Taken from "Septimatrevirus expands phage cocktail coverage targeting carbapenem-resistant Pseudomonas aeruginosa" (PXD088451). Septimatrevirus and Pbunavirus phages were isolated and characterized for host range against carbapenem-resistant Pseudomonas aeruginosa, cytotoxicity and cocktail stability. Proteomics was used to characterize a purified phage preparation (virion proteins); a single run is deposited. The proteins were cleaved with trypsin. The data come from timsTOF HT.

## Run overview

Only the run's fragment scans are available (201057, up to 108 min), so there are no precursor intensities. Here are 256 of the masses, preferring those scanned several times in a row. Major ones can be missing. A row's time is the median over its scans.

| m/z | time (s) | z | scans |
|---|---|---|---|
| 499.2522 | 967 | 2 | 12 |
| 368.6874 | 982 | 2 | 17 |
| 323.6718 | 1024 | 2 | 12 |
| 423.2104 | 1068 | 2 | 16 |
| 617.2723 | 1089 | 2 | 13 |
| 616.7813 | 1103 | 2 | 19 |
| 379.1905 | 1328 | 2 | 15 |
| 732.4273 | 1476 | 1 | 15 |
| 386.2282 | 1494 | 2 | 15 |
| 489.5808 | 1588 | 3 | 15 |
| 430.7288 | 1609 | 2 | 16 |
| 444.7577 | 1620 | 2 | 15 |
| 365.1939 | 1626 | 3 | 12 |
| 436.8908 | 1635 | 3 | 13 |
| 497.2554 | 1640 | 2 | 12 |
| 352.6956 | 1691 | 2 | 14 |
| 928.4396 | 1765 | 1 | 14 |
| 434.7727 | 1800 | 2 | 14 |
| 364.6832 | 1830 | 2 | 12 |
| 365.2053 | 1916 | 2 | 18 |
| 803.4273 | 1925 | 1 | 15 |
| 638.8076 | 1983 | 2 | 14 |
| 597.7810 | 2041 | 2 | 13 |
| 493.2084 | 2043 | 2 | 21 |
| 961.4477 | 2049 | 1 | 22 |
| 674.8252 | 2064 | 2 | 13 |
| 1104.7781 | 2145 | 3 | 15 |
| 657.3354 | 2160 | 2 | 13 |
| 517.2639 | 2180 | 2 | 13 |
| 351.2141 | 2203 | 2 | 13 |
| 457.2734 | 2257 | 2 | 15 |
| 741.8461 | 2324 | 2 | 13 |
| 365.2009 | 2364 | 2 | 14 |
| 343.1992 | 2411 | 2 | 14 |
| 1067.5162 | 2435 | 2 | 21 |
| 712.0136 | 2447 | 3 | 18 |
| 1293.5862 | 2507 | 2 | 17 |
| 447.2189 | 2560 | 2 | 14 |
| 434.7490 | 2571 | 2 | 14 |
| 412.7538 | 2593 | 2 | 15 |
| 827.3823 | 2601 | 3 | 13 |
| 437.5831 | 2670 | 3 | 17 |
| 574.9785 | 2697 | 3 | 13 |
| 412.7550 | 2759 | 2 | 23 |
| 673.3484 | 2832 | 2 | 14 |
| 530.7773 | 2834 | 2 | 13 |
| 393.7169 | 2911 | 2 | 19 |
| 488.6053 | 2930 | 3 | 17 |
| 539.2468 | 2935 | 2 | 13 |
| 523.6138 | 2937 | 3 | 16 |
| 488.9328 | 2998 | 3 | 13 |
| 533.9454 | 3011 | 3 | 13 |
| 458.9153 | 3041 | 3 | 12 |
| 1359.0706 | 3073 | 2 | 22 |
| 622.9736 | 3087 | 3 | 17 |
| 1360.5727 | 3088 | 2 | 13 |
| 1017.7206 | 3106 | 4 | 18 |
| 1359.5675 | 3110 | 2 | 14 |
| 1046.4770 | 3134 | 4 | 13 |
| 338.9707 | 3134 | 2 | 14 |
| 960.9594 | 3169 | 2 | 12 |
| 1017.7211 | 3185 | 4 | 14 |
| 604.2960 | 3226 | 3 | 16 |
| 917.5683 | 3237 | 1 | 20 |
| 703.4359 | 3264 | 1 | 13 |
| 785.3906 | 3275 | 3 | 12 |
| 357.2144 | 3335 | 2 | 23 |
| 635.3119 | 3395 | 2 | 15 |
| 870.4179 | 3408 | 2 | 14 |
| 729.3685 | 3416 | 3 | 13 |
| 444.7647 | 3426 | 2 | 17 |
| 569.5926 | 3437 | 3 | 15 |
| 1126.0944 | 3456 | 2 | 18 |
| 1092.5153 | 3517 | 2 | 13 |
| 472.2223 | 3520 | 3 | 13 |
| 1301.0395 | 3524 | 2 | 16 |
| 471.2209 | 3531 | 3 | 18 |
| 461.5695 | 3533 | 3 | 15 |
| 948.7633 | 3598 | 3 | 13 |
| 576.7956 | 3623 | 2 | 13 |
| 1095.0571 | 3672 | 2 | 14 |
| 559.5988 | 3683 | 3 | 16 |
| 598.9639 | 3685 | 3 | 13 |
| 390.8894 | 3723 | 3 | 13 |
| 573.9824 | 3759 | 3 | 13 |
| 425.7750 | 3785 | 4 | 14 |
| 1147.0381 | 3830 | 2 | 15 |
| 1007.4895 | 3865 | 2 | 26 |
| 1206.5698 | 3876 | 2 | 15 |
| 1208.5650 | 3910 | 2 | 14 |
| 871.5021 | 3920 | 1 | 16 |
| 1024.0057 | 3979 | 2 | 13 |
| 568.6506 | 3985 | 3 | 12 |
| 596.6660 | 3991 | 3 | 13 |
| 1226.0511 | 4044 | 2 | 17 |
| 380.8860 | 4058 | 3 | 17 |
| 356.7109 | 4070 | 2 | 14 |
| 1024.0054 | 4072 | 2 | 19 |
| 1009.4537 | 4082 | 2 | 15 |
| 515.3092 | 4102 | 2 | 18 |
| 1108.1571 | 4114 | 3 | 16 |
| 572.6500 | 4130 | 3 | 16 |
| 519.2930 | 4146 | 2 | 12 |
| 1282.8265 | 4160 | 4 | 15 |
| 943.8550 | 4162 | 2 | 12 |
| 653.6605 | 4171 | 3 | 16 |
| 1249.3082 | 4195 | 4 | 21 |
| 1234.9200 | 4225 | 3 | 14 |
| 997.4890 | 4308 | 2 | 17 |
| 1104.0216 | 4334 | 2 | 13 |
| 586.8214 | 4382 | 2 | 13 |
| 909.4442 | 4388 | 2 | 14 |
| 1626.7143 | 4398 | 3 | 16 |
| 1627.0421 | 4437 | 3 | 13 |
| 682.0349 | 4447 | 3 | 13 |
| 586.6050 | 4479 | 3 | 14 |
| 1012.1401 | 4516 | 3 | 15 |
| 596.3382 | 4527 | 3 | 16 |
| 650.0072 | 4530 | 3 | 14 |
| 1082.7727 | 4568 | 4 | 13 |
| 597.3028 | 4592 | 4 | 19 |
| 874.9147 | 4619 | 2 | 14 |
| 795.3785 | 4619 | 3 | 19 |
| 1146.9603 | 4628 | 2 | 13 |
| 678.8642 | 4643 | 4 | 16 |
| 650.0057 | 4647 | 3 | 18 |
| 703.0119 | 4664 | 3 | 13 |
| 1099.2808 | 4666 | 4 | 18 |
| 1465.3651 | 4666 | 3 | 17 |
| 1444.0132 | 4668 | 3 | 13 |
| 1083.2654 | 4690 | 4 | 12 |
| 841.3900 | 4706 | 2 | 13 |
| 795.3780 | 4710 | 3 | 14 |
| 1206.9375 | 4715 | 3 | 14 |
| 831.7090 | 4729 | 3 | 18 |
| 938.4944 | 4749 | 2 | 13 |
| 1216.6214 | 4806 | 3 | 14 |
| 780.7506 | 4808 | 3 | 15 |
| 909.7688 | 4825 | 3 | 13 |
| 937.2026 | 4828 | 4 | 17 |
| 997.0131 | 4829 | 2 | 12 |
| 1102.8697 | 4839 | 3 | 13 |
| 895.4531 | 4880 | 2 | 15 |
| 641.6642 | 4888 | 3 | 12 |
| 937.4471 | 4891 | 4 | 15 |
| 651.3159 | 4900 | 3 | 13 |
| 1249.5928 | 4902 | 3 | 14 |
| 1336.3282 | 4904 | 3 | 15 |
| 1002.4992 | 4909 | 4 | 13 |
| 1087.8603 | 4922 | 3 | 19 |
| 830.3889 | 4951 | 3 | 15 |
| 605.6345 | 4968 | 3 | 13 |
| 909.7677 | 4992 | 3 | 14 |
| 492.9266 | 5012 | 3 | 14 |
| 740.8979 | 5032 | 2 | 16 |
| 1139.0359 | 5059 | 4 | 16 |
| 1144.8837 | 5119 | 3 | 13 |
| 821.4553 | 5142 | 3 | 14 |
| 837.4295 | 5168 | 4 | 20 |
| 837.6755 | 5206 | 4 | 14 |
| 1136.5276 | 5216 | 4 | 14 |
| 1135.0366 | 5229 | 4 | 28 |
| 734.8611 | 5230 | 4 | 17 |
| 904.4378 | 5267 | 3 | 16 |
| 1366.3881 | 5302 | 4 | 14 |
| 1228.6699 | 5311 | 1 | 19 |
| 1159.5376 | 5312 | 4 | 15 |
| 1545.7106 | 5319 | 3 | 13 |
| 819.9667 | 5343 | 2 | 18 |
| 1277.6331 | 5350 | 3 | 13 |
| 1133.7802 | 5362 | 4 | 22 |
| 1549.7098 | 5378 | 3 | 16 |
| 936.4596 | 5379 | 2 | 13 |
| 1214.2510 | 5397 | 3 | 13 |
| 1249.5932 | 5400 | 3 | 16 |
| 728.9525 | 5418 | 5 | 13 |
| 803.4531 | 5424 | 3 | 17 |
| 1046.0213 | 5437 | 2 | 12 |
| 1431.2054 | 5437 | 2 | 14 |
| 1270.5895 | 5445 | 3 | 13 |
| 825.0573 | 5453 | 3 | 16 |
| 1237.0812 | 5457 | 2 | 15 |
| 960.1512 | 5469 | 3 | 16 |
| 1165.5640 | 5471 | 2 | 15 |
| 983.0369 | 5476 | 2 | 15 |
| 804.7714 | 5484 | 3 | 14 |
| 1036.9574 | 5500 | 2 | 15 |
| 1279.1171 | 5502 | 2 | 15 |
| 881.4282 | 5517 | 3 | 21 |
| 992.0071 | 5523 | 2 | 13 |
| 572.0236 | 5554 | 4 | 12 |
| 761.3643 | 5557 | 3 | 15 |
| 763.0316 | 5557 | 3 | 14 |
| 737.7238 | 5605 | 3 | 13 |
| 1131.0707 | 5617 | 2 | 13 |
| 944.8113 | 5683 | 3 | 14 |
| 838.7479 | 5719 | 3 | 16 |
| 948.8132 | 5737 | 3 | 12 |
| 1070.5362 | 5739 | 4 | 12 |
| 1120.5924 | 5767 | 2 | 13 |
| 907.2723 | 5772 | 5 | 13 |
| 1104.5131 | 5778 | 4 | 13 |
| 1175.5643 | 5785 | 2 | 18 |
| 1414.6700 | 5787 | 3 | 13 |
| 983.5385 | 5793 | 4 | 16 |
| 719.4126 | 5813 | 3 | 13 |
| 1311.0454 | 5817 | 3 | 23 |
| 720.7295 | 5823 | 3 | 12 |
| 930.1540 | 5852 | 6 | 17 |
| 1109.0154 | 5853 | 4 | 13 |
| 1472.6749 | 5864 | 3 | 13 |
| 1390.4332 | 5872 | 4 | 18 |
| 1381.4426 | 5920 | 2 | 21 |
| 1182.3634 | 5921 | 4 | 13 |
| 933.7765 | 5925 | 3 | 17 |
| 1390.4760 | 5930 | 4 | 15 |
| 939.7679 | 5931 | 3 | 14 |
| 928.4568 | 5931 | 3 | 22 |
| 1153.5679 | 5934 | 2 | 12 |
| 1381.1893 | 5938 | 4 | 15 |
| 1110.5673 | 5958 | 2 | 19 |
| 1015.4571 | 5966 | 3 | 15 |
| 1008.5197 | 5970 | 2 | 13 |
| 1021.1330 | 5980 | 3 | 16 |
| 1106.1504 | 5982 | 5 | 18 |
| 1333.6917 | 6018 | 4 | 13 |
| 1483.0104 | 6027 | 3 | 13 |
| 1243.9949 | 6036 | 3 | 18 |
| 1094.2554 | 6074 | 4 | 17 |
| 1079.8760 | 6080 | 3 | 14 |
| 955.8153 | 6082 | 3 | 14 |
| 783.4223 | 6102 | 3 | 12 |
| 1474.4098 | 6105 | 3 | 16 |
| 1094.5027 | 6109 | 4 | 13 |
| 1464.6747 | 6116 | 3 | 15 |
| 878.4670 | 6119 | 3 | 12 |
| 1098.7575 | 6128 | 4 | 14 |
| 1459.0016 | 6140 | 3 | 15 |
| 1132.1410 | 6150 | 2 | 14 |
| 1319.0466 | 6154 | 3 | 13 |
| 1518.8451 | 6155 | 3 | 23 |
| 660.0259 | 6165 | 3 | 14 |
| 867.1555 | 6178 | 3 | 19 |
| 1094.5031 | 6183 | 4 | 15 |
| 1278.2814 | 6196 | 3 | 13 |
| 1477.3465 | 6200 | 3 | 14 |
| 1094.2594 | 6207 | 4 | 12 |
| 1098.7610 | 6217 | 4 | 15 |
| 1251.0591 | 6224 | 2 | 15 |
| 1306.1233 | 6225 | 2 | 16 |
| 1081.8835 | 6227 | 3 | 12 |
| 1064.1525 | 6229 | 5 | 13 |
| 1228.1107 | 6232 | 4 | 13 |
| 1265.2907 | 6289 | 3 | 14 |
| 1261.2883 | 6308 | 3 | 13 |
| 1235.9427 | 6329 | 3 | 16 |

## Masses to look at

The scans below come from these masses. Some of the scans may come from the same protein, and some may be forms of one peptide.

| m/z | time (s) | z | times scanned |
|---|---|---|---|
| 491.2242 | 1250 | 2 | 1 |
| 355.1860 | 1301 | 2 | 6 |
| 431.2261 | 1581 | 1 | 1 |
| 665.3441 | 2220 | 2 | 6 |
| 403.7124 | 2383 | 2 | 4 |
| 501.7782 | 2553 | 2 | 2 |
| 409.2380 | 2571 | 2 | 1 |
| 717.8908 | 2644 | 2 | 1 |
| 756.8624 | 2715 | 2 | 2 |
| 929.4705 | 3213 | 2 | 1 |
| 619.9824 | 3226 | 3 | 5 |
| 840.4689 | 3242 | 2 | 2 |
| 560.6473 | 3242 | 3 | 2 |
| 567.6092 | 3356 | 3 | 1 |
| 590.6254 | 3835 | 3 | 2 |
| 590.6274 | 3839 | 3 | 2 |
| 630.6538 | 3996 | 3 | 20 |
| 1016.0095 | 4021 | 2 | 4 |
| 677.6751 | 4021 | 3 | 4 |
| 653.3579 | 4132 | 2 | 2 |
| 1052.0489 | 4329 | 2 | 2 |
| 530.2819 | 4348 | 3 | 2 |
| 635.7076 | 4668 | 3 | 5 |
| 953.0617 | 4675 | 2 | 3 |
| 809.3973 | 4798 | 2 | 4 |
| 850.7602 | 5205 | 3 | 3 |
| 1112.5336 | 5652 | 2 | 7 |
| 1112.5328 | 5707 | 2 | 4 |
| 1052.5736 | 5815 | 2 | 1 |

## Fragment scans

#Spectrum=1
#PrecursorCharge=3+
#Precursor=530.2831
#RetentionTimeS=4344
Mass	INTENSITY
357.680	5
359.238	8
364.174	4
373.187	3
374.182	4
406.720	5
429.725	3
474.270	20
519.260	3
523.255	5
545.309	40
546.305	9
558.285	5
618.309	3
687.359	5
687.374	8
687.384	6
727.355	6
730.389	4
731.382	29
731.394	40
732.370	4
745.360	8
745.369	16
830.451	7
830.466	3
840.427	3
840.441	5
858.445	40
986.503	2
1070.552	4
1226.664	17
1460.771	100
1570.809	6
Interpretation: GASFRPEIWADALR (99%)
Fragment ions:
  357.68 y6-NH3++
  359.24 y3
  364.17 b7-H2O++
  373.19 b7++
  429.73 b8++
  474.27 y4
  519.26 b5
  545.31 y5
  558.29 b10++
  687.37 y11++
  727.36 b7-H2O
  731.38 y6
  745.36 b7
  830.45 a8
  840.44 b8-H2O
  858.45 b8
  1070.55 y9
  1226.66 y10
  1460.77 y12

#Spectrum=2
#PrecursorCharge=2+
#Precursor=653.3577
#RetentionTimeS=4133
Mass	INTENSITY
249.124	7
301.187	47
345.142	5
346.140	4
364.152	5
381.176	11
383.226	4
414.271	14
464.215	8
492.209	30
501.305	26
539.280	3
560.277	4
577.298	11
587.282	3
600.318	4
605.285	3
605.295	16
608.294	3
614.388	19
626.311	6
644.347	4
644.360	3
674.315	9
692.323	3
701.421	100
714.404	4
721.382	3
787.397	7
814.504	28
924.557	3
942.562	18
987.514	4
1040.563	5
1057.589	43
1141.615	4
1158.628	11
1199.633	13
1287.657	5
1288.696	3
Interpretation: FTDQISISLPGK (99%)
Fragment ions:
  249.12 b2
  301.19 y3
  345.14 TDQ internal
  346.14 b3-H2O
  364.15 b3
  414.27 y4
  464.22 a4
  492.21 b4
  501.31 y5
  577.30 a5
  587.28 b5-H2O
  605.30 b5
  614.39 y6
  644.35 precursor-H2O++
  674.32 b6-H2O
  692.32 b6
  701.42 y7
  787.40 b7-H2O
  814.50 y8
  924.56 y9-H2O
  942.56 y9
  987.51 b9-H2O
  1040.56 y10-NH3
  1057.59 y10
  1141.62 y11-NH3
  1158.63 y11

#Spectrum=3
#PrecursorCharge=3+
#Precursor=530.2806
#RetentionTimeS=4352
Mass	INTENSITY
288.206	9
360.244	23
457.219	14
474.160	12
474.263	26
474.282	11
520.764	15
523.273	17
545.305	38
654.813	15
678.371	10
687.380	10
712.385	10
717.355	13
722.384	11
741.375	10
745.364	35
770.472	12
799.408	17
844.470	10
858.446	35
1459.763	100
Same precursor as scan 1 and at about the same time. The peaks in common include scan 1's b7, b8, y4 and y5.
Interpretation: GASFRPEIWADALR (90%)
Fragment ions:
  288.21 y2
  474.26 y4
  545.31 y5
  678.37 y11-H2O++
  745.36 b7
  844.47 y7
  858.45 b8

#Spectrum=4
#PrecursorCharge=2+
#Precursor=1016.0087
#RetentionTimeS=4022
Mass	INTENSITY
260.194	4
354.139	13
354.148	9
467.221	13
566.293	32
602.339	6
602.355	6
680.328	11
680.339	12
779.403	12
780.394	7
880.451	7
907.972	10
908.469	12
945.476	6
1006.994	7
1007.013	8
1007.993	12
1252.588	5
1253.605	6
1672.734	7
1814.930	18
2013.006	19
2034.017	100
Interpretation: SEHIVNVTDASFEQDVLK (99%)
Fragment ions:
  260.19 y2
  354.14 b3
  467.22 b4
  566.29 b5
  602.36 y5
  680.34 b6
  779.40 b7
  880.45 b8
  907.97 y16++
  908.47 y16++ isotope
  1006.99 precursor-H2O++
  1252.59 y11
  1672.73 b15
  1814.93 y16

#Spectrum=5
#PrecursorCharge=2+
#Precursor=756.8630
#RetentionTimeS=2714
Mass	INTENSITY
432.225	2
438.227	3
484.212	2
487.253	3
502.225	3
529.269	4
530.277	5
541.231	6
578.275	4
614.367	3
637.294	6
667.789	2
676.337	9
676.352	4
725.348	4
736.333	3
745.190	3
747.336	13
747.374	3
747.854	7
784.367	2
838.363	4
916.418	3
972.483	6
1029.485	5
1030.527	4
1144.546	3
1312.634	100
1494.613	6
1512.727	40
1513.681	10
Interpretation: EAPADGPQAFPADAR (99%)
Fragment ions:
  432.23 y4
  438.23 y8++
  484.21 b5
  529.27 y5
  541.23 b6
  676.34 y6
  747.37 y7
  747.85 precursor-H2O++
  972.48 y9
  1144.55 y11
  1312.63 y13

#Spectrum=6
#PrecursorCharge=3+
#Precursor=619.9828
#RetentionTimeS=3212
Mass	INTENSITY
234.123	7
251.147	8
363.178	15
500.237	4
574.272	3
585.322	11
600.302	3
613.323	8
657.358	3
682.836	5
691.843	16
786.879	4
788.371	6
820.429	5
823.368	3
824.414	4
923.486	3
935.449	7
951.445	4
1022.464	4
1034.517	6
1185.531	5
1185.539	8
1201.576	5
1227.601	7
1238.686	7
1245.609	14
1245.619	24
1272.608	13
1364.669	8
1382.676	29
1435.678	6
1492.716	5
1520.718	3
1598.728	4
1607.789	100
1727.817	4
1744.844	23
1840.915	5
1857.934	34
Interpretation: LHPQHPNVDYAYYLK (99%)
Fragment ions:
  251.15 b2
  363.18 HPQ internal
  500.24 HPQH internal
  574.27 PQHPN internal
  585.32 a5
  613.32 b5
  657.36 y5
  682.84 y11-H2O++
  691.84 y11++
  820.43 y6
  824.41 b7
  923.49 b8
  935.45 y7
  1034.52 y8
  1201.58 b10
  1227.60 y10-H2O
  1245.62 y10
  1272.61 b11
  1364.67 y11-H2O
  1382.68 y11
  1435.68 b12
  1492.72 y12-H2O
  1598.73 b13
  1607.79 y13
  1727.82 y14-NH3
  1744.84 y14
  1857.93 precursor

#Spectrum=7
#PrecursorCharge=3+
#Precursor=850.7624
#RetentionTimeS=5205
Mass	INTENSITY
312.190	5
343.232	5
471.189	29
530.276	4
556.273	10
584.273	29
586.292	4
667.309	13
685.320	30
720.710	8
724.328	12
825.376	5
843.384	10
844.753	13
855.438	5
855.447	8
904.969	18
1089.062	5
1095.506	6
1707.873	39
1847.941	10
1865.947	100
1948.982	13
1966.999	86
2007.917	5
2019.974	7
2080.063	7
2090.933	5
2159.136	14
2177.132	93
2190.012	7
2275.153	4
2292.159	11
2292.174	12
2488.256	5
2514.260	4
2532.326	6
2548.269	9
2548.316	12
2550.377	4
Interpretation: [Gln->pyro-Glu]-QFDPLTGTPLTHEAC[Carbamidomethyl]DQLTVVPK (90%)
Fragment ions:
  312.19 PLT internal
  343.23 y3
  471.19 b4
  530.28 y9++
  584.27 b5
  667.31 b6-H2O
  685.32 b6
  724.33 b7-H2O
  825.38 b8-H2O
  843.38 b8
  844.75 precursor-H2O+++
  904.97 y16++
  1089.06 y20++
  1095.51 b20-H2O++
  1707.87 y15
  1847.94 y17-H2O
  1865.95 y17
  1948.98 y18-H2O
  1967.00 y18
  2007.92 b18
  2080.06 y19
  2090.93 b19-H2O
  2159.14 y20-H2O
  2177.13 y20
  2190.01 b20-H2O
  2275.15 y21-NH3
  2292.16 y21

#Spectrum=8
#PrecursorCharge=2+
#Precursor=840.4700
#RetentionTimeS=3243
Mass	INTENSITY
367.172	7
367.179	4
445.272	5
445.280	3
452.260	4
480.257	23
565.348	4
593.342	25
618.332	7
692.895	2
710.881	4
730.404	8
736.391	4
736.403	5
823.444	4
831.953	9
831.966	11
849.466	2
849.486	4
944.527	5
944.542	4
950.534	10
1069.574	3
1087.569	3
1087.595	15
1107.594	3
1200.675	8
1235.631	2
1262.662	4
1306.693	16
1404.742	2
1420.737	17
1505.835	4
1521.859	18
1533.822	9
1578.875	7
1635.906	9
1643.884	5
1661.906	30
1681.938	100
Interpretation: TGHALLHTLYQANLK (99%)
Fragment ions:
  367.17 b4
  445.28 y4
  452.26 a5
  480.26 b5
  565.35 a6
  593.34 b6
  618.33 b11++
  692.90 y12++
  710.88 b13++
  730.40 b7
  736.40 y6
  831.95 precursor-NH3++
  849.49 y7
  944.53 b9
  950.53 y8
  1069.57 y9-H2O
  1087.60 y9
  1107.59 b10
  1200.68 y10
  1306.69 b12
  1420.74 b13
  1505.84 a14
  1521.86 y13
  1533.82 b14
  1578.88 y14

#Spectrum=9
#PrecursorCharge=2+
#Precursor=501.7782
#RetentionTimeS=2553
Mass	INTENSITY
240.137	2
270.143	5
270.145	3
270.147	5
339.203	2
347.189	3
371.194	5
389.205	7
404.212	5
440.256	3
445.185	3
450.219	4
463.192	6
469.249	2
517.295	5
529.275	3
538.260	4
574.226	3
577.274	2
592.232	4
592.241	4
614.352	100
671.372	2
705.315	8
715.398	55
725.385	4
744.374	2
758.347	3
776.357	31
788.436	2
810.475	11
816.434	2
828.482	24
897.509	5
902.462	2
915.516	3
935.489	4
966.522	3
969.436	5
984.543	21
Interpretation: SSLTPLGAEK (99%)
Fragment ions:
  270.15 b3-H2O
  339.20 PLGA internal
  347.19 y3
  371.19 b4-H2O
  389.21 b4
  404.21 y4
  517.30 y5
  614.35 y6
  715.40 y7
  810.48 y8-H2O
  828.48 y8
  897.51 y9-H2O
  915.52 y9

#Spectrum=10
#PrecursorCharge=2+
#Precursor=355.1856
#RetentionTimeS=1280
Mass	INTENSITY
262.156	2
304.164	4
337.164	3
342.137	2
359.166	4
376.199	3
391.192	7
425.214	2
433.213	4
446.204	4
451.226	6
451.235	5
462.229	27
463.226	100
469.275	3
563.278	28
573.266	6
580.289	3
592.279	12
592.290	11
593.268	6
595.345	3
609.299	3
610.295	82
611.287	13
Interpretation: VFGSGSR (99%)
Fragment ions:
  262.16 y2
  304.16 b3
  391.19 b4
  446.20 y5-NH3
  463.23 y5
  592.28 y6-H2O
  593.27 y6-NH3
  610.30 y6

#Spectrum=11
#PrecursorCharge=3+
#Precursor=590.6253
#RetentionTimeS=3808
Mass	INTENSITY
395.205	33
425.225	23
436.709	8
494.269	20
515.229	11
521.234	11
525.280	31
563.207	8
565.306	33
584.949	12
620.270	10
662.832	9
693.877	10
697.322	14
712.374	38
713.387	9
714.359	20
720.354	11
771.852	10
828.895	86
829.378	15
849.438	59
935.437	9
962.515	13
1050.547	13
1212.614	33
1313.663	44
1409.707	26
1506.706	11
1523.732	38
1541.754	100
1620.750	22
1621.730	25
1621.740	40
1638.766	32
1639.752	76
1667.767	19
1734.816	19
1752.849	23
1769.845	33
Interpretation: IDNNTYSLHFAVGYR (99%)
Fragment ions:
  395.21 y3
  425.23 y7++
  494.27 y4
  521.23 b9-NH3++
  525.28 y9++
  565.31 y5
  584.95 precursor-NH3+++
  712.37 y6
  714.36 y12++
  828.90 y14++
  849.44 y7
  962.52 y8
  1212.61 y10
  1313.66 y11
  1409.71 y12-H2O
  1523.73 y13-H2O
  1541.75 y13
  1638.77 y14-H2O
  1639.75 y14-NH3

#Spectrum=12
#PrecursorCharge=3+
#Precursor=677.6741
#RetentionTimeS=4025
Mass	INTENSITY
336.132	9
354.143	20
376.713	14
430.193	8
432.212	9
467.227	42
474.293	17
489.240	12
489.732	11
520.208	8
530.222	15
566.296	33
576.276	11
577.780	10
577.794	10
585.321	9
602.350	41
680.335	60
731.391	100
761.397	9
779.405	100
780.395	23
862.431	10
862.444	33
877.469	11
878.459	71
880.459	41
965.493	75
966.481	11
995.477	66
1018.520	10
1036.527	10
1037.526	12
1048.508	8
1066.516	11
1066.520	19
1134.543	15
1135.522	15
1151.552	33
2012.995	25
Same neutral mass as scan 4, at another charge and at about the same time. The peaks in common include that scan's b3, b4, b5, b6, b7, b8 and y5.
Interpretation: SEHIVNVTDASFEQDVLK (99%)
Fragment ions:
  336.13 b3-H2O
  354.14 b3
  430.19 NVTD internal
  432.21 b8-NH3++
  467.23 b4
  474.29 y4
  489.24 b9-H2O++
  489.73 b9-NH3++
  566.30 b5
  576.28 y10++
  585.32 y5-NH3
  602.35 y5
  680.34 b6
  731.39 y6
  761.40 b7-H2O
  779.41 b7
  862.44 b8-H2O
  878.46 y7
  880.46 b8
  965.49 y8
  995.48 b9
  1018.52 y9-H2O
  1036.53 y9
  1037.53 y9 isotope
  1048.51 b10-H2O
  1066.52 b10
  1134.54 y10-NH3
  1135.52 b11-H2O
  1151.55 y10

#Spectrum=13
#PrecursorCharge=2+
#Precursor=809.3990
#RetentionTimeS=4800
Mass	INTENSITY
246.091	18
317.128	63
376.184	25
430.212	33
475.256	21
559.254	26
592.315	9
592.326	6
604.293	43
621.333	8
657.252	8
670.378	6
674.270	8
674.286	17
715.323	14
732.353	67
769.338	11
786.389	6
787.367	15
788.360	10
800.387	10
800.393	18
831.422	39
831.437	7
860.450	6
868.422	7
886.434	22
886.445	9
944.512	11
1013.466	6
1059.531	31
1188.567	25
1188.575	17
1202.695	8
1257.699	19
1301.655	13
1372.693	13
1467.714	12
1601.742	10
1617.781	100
Interpretation: NMALEDLVQEVDNK (99%)
Fragment ions:
  246.09 b2
  317.13 b3
  376.18 y3
  430.21 b4
  475.26 y4
  559.25 b5
  604.29 y5
  657.25 b6-NH3
  674.29 b6
  715.32 y6-NH3
  732.35 y6
  787.37 b7
  800.39 precursor-H2O++
  831.42 y7
  868.42 b8-H2O
  886.43 b8
  944.51 y8
  1059.53 y9
  1188.58 y10
  1301.66 y11
  1372.69 y12
  1617.78 precursor

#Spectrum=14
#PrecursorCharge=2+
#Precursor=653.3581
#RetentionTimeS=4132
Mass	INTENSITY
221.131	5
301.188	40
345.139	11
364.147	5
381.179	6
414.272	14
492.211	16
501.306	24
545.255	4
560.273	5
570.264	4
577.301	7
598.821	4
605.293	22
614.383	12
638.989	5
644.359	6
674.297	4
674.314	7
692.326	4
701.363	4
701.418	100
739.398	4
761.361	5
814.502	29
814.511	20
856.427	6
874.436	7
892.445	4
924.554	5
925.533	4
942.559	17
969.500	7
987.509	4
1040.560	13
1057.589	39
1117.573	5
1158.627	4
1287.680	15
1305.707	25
Same precursor as scan 2 and at about the same time. Shared peaks include scan 2's y4, y5, y6, y7, y8, y9, y10 and y11.
Interpretation: FTDQISISLPGK (99%)
Fragment ions:
  221.13 a2
  301.19 y3
  345.14 TDQ internal
  364.15 b3
  414.27 y4
  492.21 b4
  501.31 y5
  577.30 a5
  605.29 b5
  614.38 y6
  644.36 precursor-H2O++
  674.31 b6-H2O
  692.33 b6
  701.42 y7
  814.50 y8
  874.44 b8-H2O
  892.45 b8
  924.55 y9-H2O
  925.53 y9-NH3
  942.56 y9
  987.51 b9-H2O
  1040.56 y10-NH3
  1057.59 y10
  1158.63 y11
  1305.71 precursor

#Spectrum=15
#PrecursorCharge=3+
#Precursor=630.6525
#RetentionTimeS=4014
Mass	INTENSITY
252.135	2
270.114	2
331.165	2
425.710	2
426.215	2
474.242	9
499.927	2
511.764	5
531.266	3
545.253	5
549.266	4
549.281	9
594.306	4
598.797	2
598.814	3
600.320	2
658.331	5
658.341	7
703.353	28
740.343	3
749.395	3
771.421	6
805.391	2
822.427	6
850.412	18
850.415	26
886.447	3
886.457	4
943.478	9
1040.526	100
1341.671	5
Interpretation: no reliable match

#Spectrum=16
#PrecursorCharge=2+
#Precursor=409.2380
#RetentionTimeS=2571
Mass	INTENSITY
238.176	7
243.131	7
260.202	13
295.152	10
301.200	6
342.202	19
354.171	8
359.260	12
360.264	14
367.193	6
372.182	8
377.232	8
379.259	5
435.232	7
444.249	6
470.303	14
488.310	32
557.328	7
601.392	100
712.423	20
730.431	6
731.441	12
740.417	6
Interpretation: SEIEVIK (90%)
Fragment ions:
  260.20 y2
  301.20 y5++
  342.20 IEV internal
  359.26 y3
  470.30 y4-H2O
  488.31 y4
  601.39 y5
  712.42 y6-H2O
  730.43 y6

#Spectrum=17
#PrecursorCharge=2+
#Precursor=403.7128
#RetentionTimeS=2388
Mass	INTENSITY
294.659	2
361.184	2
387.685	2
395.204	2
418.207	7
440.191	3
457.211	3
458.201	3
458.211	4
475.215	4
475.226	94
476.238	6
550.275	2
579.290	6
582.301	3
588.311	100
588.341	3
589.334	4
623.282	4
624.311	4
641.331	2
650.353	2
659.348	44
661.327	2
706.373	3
Interpretation: FALGGGER (99%)
Fragment ions:
  294.66 y6++
  361.18 y3
  418.21 y4
  457.21 y5-H2O
  458.20 y5-NH3
  475.23 y5
  588.31 y6
  641.33 y7-H2O
  659.35 y7

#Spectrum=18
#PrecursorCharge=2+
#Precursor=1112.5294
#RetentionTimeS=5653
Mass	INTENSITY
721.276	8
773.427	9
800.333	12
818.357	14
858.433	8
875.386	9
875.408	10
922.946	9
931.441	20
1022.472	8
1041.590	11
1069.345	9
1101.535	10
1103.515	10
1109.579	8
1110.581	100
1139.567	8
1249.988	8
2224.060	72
Interpretation: ATVDSDTQLGLTFTYMFADK (90%)
Fragment ions:
  818.36 b8
  931.44 b9
  1022.47 y8
  1101.54 b11
  1103.52 precursor-H2O++
  2224.06 precursor

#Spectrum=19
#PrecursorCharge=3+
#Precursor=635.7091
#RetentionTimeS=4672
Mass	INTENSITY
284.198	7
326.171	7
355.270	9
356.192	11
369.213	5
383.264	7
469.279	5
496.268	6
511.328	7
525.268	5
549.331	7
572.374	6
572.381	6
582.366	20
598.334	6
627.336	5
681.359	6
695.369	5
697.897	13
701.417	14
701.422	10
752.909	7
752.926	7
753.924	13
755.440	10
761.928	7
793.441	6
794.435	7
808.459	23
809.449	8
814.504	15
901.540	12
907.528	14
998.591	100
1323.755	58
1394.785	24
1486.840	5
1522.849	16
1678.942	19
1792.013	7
Interpretation: LLGVQAPEVPSLESLKPK (99%)
Fragment ions:
  284.20 b3
  326.17 PEV internal
  355.27 a4
  356.19 GVQA internal
  383.26 b4
  511.33 b5
  549.33 y10++
  572.37 y5
  582.37 b6
  627.34 PSLESL internal
  697.90 y13++
  701.42 y6
  752.93 y14-H2O++
  761.93 y14++
  808.46 b8
  814.50 y7
  901.54 y8
  907.53 b9
  998.59 y9
  1323.76 y12
  1394.79 y13
  1522.85 y14
  1678.94 y16
  1792.01 y17

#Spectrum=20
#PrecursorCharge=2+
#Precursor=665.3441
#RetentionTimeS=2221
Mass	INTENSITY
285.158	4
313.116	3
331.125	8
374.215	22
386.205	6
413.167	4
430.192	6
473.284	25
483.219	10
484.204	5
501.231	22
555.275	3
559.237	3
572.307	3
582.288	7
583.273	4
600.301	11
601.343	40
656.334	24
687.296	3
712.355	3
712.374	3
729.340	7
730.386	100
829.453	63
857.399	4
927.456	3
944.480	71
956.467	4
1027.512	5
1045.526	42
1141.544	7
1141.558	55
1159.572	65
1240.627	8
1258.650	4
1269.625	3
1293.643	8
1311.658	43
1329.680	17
Interpretation: AVNTDVEQVQAR (99%)
Fragment ions:
  285.16 b3
  313.12 NTD-H2O internal
  331.13 NTD internal
  374.22 y3
  386.21 b4
  430.19 VNTD internal
  473.28 y4
  483.22 b5-H2O
  484.20 b5-NH3
  501.23 b5
  572.31 a6
  582.29 b6-H2O
  583.27 b6-NH3
  600.30 b6
  601.34 y5
  656.33 precursor-H2O++
  712.37 y6-H2O
  729.34 b7
  730.39 y6
  829.45 y7
  857.40 b8
  927.46 y8-NH3
  944.48 y8
  956.47 b9
  1027.51 y9-H2O
  1045.53 y9
  1141.56 y10-H2O
  1159.57 y10
  1240.63 y11-H2O
  1258.65 y11
  1329.68 precursor

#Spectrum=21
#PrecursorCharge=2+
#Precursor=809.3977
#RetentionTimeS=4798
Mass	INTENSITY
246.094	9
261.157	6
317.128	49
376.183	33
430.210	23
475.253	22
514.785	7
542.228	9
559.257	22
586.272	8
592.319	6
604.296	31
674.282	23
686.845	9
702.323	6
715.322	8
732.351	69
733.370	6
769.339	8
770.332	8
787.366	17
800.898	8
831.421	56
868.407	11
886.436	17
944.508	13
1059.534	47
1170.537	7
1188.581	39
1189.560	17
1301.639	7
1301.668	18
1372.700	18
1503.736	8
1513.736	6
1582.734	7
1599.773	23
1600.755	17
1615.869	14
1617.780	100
The same precursor as scan 13 and at about the same time. Shared peaks include that scan's y5, y6, y7, y8, y9, y10, y11 and y12.
Interpretation: NMALEDLVQEVDNK (99%)
Fragment ions:
  246.09 b2
  261.16 y2
  317.13 b3
  376.18 y3
  430.21 b4
  475.25 y4
  542.23 b5-NH3
  559.26 b5
  604.30 y5
  674.28 b6
  686.85 y12++
  715.32 y6-NH3
  732.35 y6
  770.33 b7-NH3
  787.37 b7
  831.42 y7
  886.44 b8
  944.51 y8
  1059.53 y9
  1188.58 y10
  1301.67 y11
  1372.70 y12
  1503.74 y13
  1617.78 precursor

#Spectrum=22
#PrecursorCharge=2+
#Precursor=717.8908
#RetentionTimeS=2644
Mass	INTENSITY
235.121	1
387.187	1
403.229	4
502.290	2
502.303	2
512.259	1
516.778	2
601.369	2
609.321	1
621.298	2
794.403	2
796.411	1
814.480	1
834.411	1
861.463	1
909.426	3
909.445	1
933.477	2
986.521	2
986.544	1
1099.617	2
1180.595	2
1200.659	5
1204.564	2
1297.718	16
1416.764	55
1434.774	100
Interpretation: HPTLGN[Deamidated]NVVVGAGAK (98%)
Fragment ions:
  235.12 b2
  403.23 y5
  502.30 y6
  516.78 b10++
  601.37 y7
  609.32 b13++
  621.30 b6
  814.48 y9
  834.41 b8
  933.48 b9
  986.52 y11
  1099.62 y12
  1200.66 y13
  1297.72 y14
  1434.77 precursor

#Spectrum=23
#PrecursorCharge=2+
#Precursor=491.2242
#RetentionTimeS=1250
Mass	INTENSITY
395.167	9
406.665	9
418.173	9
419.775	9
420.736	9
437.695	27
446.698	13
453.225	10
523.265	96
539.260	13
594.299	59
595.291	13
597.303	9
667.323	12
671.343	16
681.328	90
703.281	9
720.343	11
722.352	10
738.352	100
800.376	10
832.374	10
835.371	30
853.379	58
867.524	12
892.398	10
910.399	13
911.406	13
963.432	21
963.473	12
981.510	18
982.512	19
Interpretation: AGDGSAANYR (99%)
Fragment ions:
  446.70 y9-H2O++
  523.27 y4
  594.30 y5
  681.33 y6
  720.34 y7-H2O
  738.35 y7
  835.37 y8-H2O
  853.38 y8
  892.40 y9-H2O
  910.40 y9
  911.41 y9 isotope

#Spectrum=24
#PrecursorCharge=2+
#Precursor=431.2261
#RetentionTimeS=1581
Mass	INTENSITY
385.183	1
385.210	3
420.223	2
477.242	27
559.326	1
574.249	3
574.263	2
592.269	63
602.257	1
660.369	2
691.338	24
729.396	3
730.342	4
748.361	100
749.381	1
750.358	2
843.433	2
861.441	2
Interpretation: IGVDGSGTR (99%)
Fragment ions:
  385.21 b4
  420.22 y4
  477.24 y5
  574.26 y6-H2O
  592.27 y6
  691.34 y7
  730.34 y8-H2O
  748.36 y8
  861.44 precursor

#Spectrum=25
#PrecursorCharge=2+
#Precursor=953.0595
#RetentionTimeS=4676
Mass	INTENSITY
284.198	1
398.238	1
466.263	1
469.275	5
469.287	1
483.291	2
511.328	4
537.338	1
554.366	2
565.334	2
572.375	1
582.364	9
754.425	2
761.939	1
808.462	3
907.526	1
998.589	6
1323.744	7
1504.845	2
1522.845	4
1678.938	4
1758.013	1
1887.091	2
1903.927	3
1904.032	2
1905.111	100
Same neutral mass as scan 19, in a different charge state and at about the same time. Shared peaks include that scan's b8, b9, y5, y9, y12, y14, y14++ and y16.
Interpretation: LLGVQAPEVPSLESLKPK (90%)
Fragment ions:
  284.20 b3
  398.24 LGVQ internal
  511.33 b5
  554.37 y5-H2O
  565.33 b6-NH3
  572.38 y5
  582.36 b6
  761.94 y14++
  808.46 b8
  907.53 b9
  998.59 y9
  1323.74 y12
  1504.85 y14-H2O
  1522.85 y14
  1678.94 y16
  1905.11 precursor

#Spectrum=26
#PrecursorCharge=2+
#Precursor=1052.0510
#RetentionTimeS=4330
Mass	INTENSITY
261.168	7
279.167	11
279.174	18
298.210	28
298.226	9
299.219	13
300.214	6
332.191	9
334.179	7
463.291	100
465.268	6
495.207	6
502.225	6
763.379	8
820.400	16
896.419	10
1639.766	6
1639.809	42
Interpretation: none found

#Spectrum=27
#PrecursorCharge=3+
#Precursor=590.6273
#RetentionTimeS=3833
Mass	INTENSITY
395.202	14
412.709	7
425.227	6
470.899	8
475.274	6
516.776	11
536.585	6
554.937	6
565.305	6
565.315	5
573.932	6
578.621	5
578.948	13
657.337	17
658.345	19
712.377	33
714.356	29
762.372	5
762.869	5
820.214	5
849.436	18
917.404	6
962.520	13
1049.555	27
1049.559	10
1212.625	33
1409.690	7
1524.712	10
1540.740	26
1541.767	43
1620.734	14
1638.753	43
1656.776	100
Same precursor as scan 11 and at about the same time. Shared peaks include that scan's y5, y6, y7, y7++, y8, y10, y12++ and y13.
Interpretation: IDNNTYSLHFAVGYR (99%)
Fragment ions:
  395.20 y3
  425.23 y7++
  516.78 y9-NH3++
  565.31 y5
  657.34 y11++
  712.38 y6
  714.36 y12++
  762.37 y13-H2O++
  762.87 y13-NH3++
  849.44 y7
  962.52 y8
  1049.56 y9
  1212.63 y10
  1409.69 y12-H2O
  1524.71 y13-NH3
  1541.77 y13
  1638.75 y14-H2O
  1656.78 y14

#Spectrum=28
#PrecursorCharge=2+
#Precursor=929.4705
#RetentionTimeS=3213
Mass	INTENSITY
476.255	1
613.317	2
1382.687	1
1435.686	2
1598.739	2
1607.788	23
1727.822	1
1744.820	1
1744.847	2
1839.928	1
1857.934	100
Same neutral mass as scan 6, at another charge and at about the same time. Shared peaks include scan 6's b5, b12, b13, y11, y13 and y14.
Interpretation: LHPQHPNVDYAYYLK (90%)
Fragment ions:
  476.26 b4
  613.32 b5
  1382.69 y11
  1435.69 b12
  1598.74 b13
  1607.79 y13
  1727.82 y14-NH3
  1744.85 y14
  1857.93 precursor

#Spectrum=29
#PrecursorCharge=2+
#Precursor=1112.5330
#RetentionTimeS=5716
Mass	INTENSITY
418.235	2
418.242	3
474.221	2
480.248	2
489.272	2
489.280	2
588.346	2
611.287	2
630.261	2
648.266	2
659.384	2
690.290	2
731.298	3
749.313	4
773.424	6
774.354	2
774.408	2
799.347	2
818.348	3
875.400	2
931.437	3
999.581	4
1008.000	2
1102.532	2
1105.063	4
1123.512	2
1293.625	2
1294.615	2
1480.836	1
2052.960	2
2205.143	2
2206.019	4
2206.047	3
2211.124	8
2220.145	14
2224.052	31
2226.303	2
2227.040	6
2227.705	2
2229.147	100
Interpretation: ATVDSDTQLGLTFTYMFADK (90%)
Fragment ions:
  474.22 b5
  480.25 y4
  611.29 y5
  690.29 b7
  774.35 y6
  818.35 b8
  875.40 y7
  931.44 b9
  1123.51 y9
  1293.63 y11
  2224.05 precursor

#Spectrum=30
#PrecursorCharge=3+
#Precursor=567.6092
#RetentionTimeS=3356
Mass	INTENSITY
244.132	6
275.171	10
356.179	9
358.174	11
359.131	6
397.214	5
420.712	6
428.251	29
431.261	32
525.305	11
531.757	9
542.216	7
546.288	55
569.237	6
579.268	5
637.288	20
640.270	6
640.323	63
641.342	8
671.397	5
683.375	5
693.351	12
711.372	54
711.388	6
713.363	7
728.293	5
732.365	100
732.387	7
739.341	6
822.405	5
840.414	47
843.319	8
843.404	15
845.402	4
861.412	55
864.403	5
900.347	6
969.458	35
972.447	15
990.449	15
Interpretation: KDALPDAEEWDGVAGK (99%)
Fragment ions:
  244.13 b2
  275.17 y3
  358.17 y7-NH3++
  420.71 b8++
  428.25 b4
  431.26 y5
  525.31 b5
  546.29 y6
  637.29 y12++
  640.32 b6
  683.38 a7
  693.35 b7-H2O
  711.37 b7
  728.29 PDAEEW internal
  732.37 y7
  822.41 b8-H2O
  840.41 b8
  843.40 y8-H2O
  861.41 y8
  969.46 b9
  972.45 y9-H2O
  990.45 y9

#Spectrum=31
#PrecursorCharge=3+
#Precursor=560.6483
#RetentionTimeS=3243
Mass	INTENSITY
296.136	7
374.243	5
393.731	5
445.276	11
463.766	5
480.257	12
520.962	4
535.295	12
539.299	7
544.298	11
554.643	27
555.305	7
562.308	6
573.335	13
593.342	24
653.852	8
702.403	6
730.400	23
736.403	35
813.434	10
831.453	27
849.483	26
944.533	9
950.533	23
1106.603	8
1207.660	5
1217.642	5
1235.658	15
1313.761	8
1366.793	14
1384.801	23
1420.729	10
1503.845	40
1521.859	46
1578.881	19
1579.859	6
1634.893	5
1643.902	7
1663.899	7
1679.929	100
The same neutral mass as scan 8, in a different charge state and at about the same time. The peaks in common include scan 8's b9, b13, y4, y6, y7, y8, y13 and y14.
Interpretation: TGHALLHTLYQANLK (99%)
Fragment ions:
  296.14 b3
  374.24 y3
  445.28 y4
  463.77 b9-H2O++
  480.26 b5
  535.30 y9-H2O++
  544.30 y9++
  554.64 precursor-H2O+++
  573.34 y5
  593.34 b6
  653.85 b12++
  702.40 a7
  730.40 b7
  736.40 y6
  813.43 b8-H2O
  831.45 b8
  849.48 y7
  944.53 b9
  950.53 y8
  1207.66 a11
  1217.64 b11-H2O
  1235.66 b11
  1313.76 y11
  1366.79 y12-H2O
  1384.80 y12
  1420.73 b13
  1503.85 y13-H2O
  1521.86 y13
  1578.88 y14
  1679.93 precursor

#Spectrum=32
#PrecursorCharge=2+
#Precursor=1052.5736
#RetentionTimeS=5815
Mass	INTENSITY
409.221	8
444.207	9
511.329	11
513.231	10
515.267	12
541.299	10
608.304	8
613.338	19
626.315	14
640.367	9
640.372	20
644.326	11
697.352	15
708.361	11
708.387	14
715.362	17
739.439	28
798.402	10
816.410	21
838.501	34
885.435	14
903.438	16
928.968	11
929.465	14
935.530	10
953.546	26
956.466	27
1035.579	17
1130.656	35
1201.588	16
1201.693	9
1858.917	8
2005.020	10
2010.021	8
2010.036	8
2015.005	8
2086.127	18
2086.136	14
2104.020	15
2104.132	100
Interpretation: GASVESIATSAPLLVDLAYAR (90%)
Fragment ions:
  409.22 y3
  444.21 b5
  513.23 b6-H2O
  626.32 b7-H2O
  644.33 b7
  697.35 b8-H2O
  708.36 y6
  715.36 b8
  798.40 b9-H2O
  816.41 b9
  885.44 b10-H2O
  903.44 b10
  956.47 b11-H2O
  1130.66 y10
  1201.69 y11
  2104.13 precursor

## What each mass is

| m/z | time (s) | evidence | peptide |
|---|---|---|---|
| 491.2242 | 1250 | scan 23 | AGDGSAANYR |
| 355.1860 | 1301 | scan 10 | VFGSGSR |
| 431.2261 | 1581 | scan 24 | IGVDGSGTR |
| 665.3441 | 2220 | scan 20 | AVNTDVEQVQAR |
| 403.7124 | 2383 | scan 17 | FALGGGER |
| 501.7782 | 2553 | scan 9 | SSLTPLGAEK |
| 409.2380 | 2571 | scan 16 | SEIEVIK |
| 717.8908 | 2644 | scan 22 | HPTLGN[Deamidated]NVVVGAGAK |
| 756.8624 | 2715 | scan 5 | EAPADGPQAFPADAR |
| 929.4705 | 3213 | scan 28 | LHPQHPNVDYAYYLK |
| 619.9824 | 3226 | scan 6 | LHPQHPNVDYAYYLK |
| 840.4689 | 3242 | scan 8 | TGHALLHTLYQANLK |
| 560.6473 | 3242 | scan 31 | TGHALLHTLYQANLK |
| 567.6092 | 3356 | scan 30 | KDALPDAEEWDGVAGK |
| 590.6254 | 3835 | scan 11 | IDNNTYSLHFAVGYR |
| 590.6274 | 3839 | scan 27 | IDNNTYSLHFAVGYR |
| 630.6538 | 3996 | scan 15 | unknown |
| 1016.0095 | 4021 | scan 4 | SEHIVNVTDASFEQDVLK |
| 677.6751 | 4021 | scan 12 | SEHIVNVTDASFEQDVLK |
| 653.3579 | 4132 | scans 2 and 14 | FTDQISISLPGK |
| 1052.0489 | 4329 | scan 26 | unknown |
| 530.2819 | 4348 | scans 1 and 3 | GASFRPEIWADALR |
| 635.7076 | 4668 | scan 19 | LLGVQAPEVPSLESLKPK |
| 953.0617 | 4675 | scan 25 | LLGVQAPEVPSLESLKPK |
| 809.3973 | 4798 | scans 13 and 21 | NMALEDLVQEVDNK |
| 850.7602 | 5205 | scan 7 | [Gln->pyro-Glu]-QFDPLTGTPLTHEAC[Carbamidomethyl]DQLTVVPK |
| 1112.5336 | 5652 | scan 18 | ATVDSDTQLGLTFTYMFADK |
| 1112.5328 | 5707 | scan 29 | ATVDSDTQLGLTFTYMFADK |
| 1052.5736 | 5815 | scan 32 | GASVESIATSAPLLVDLAYAR |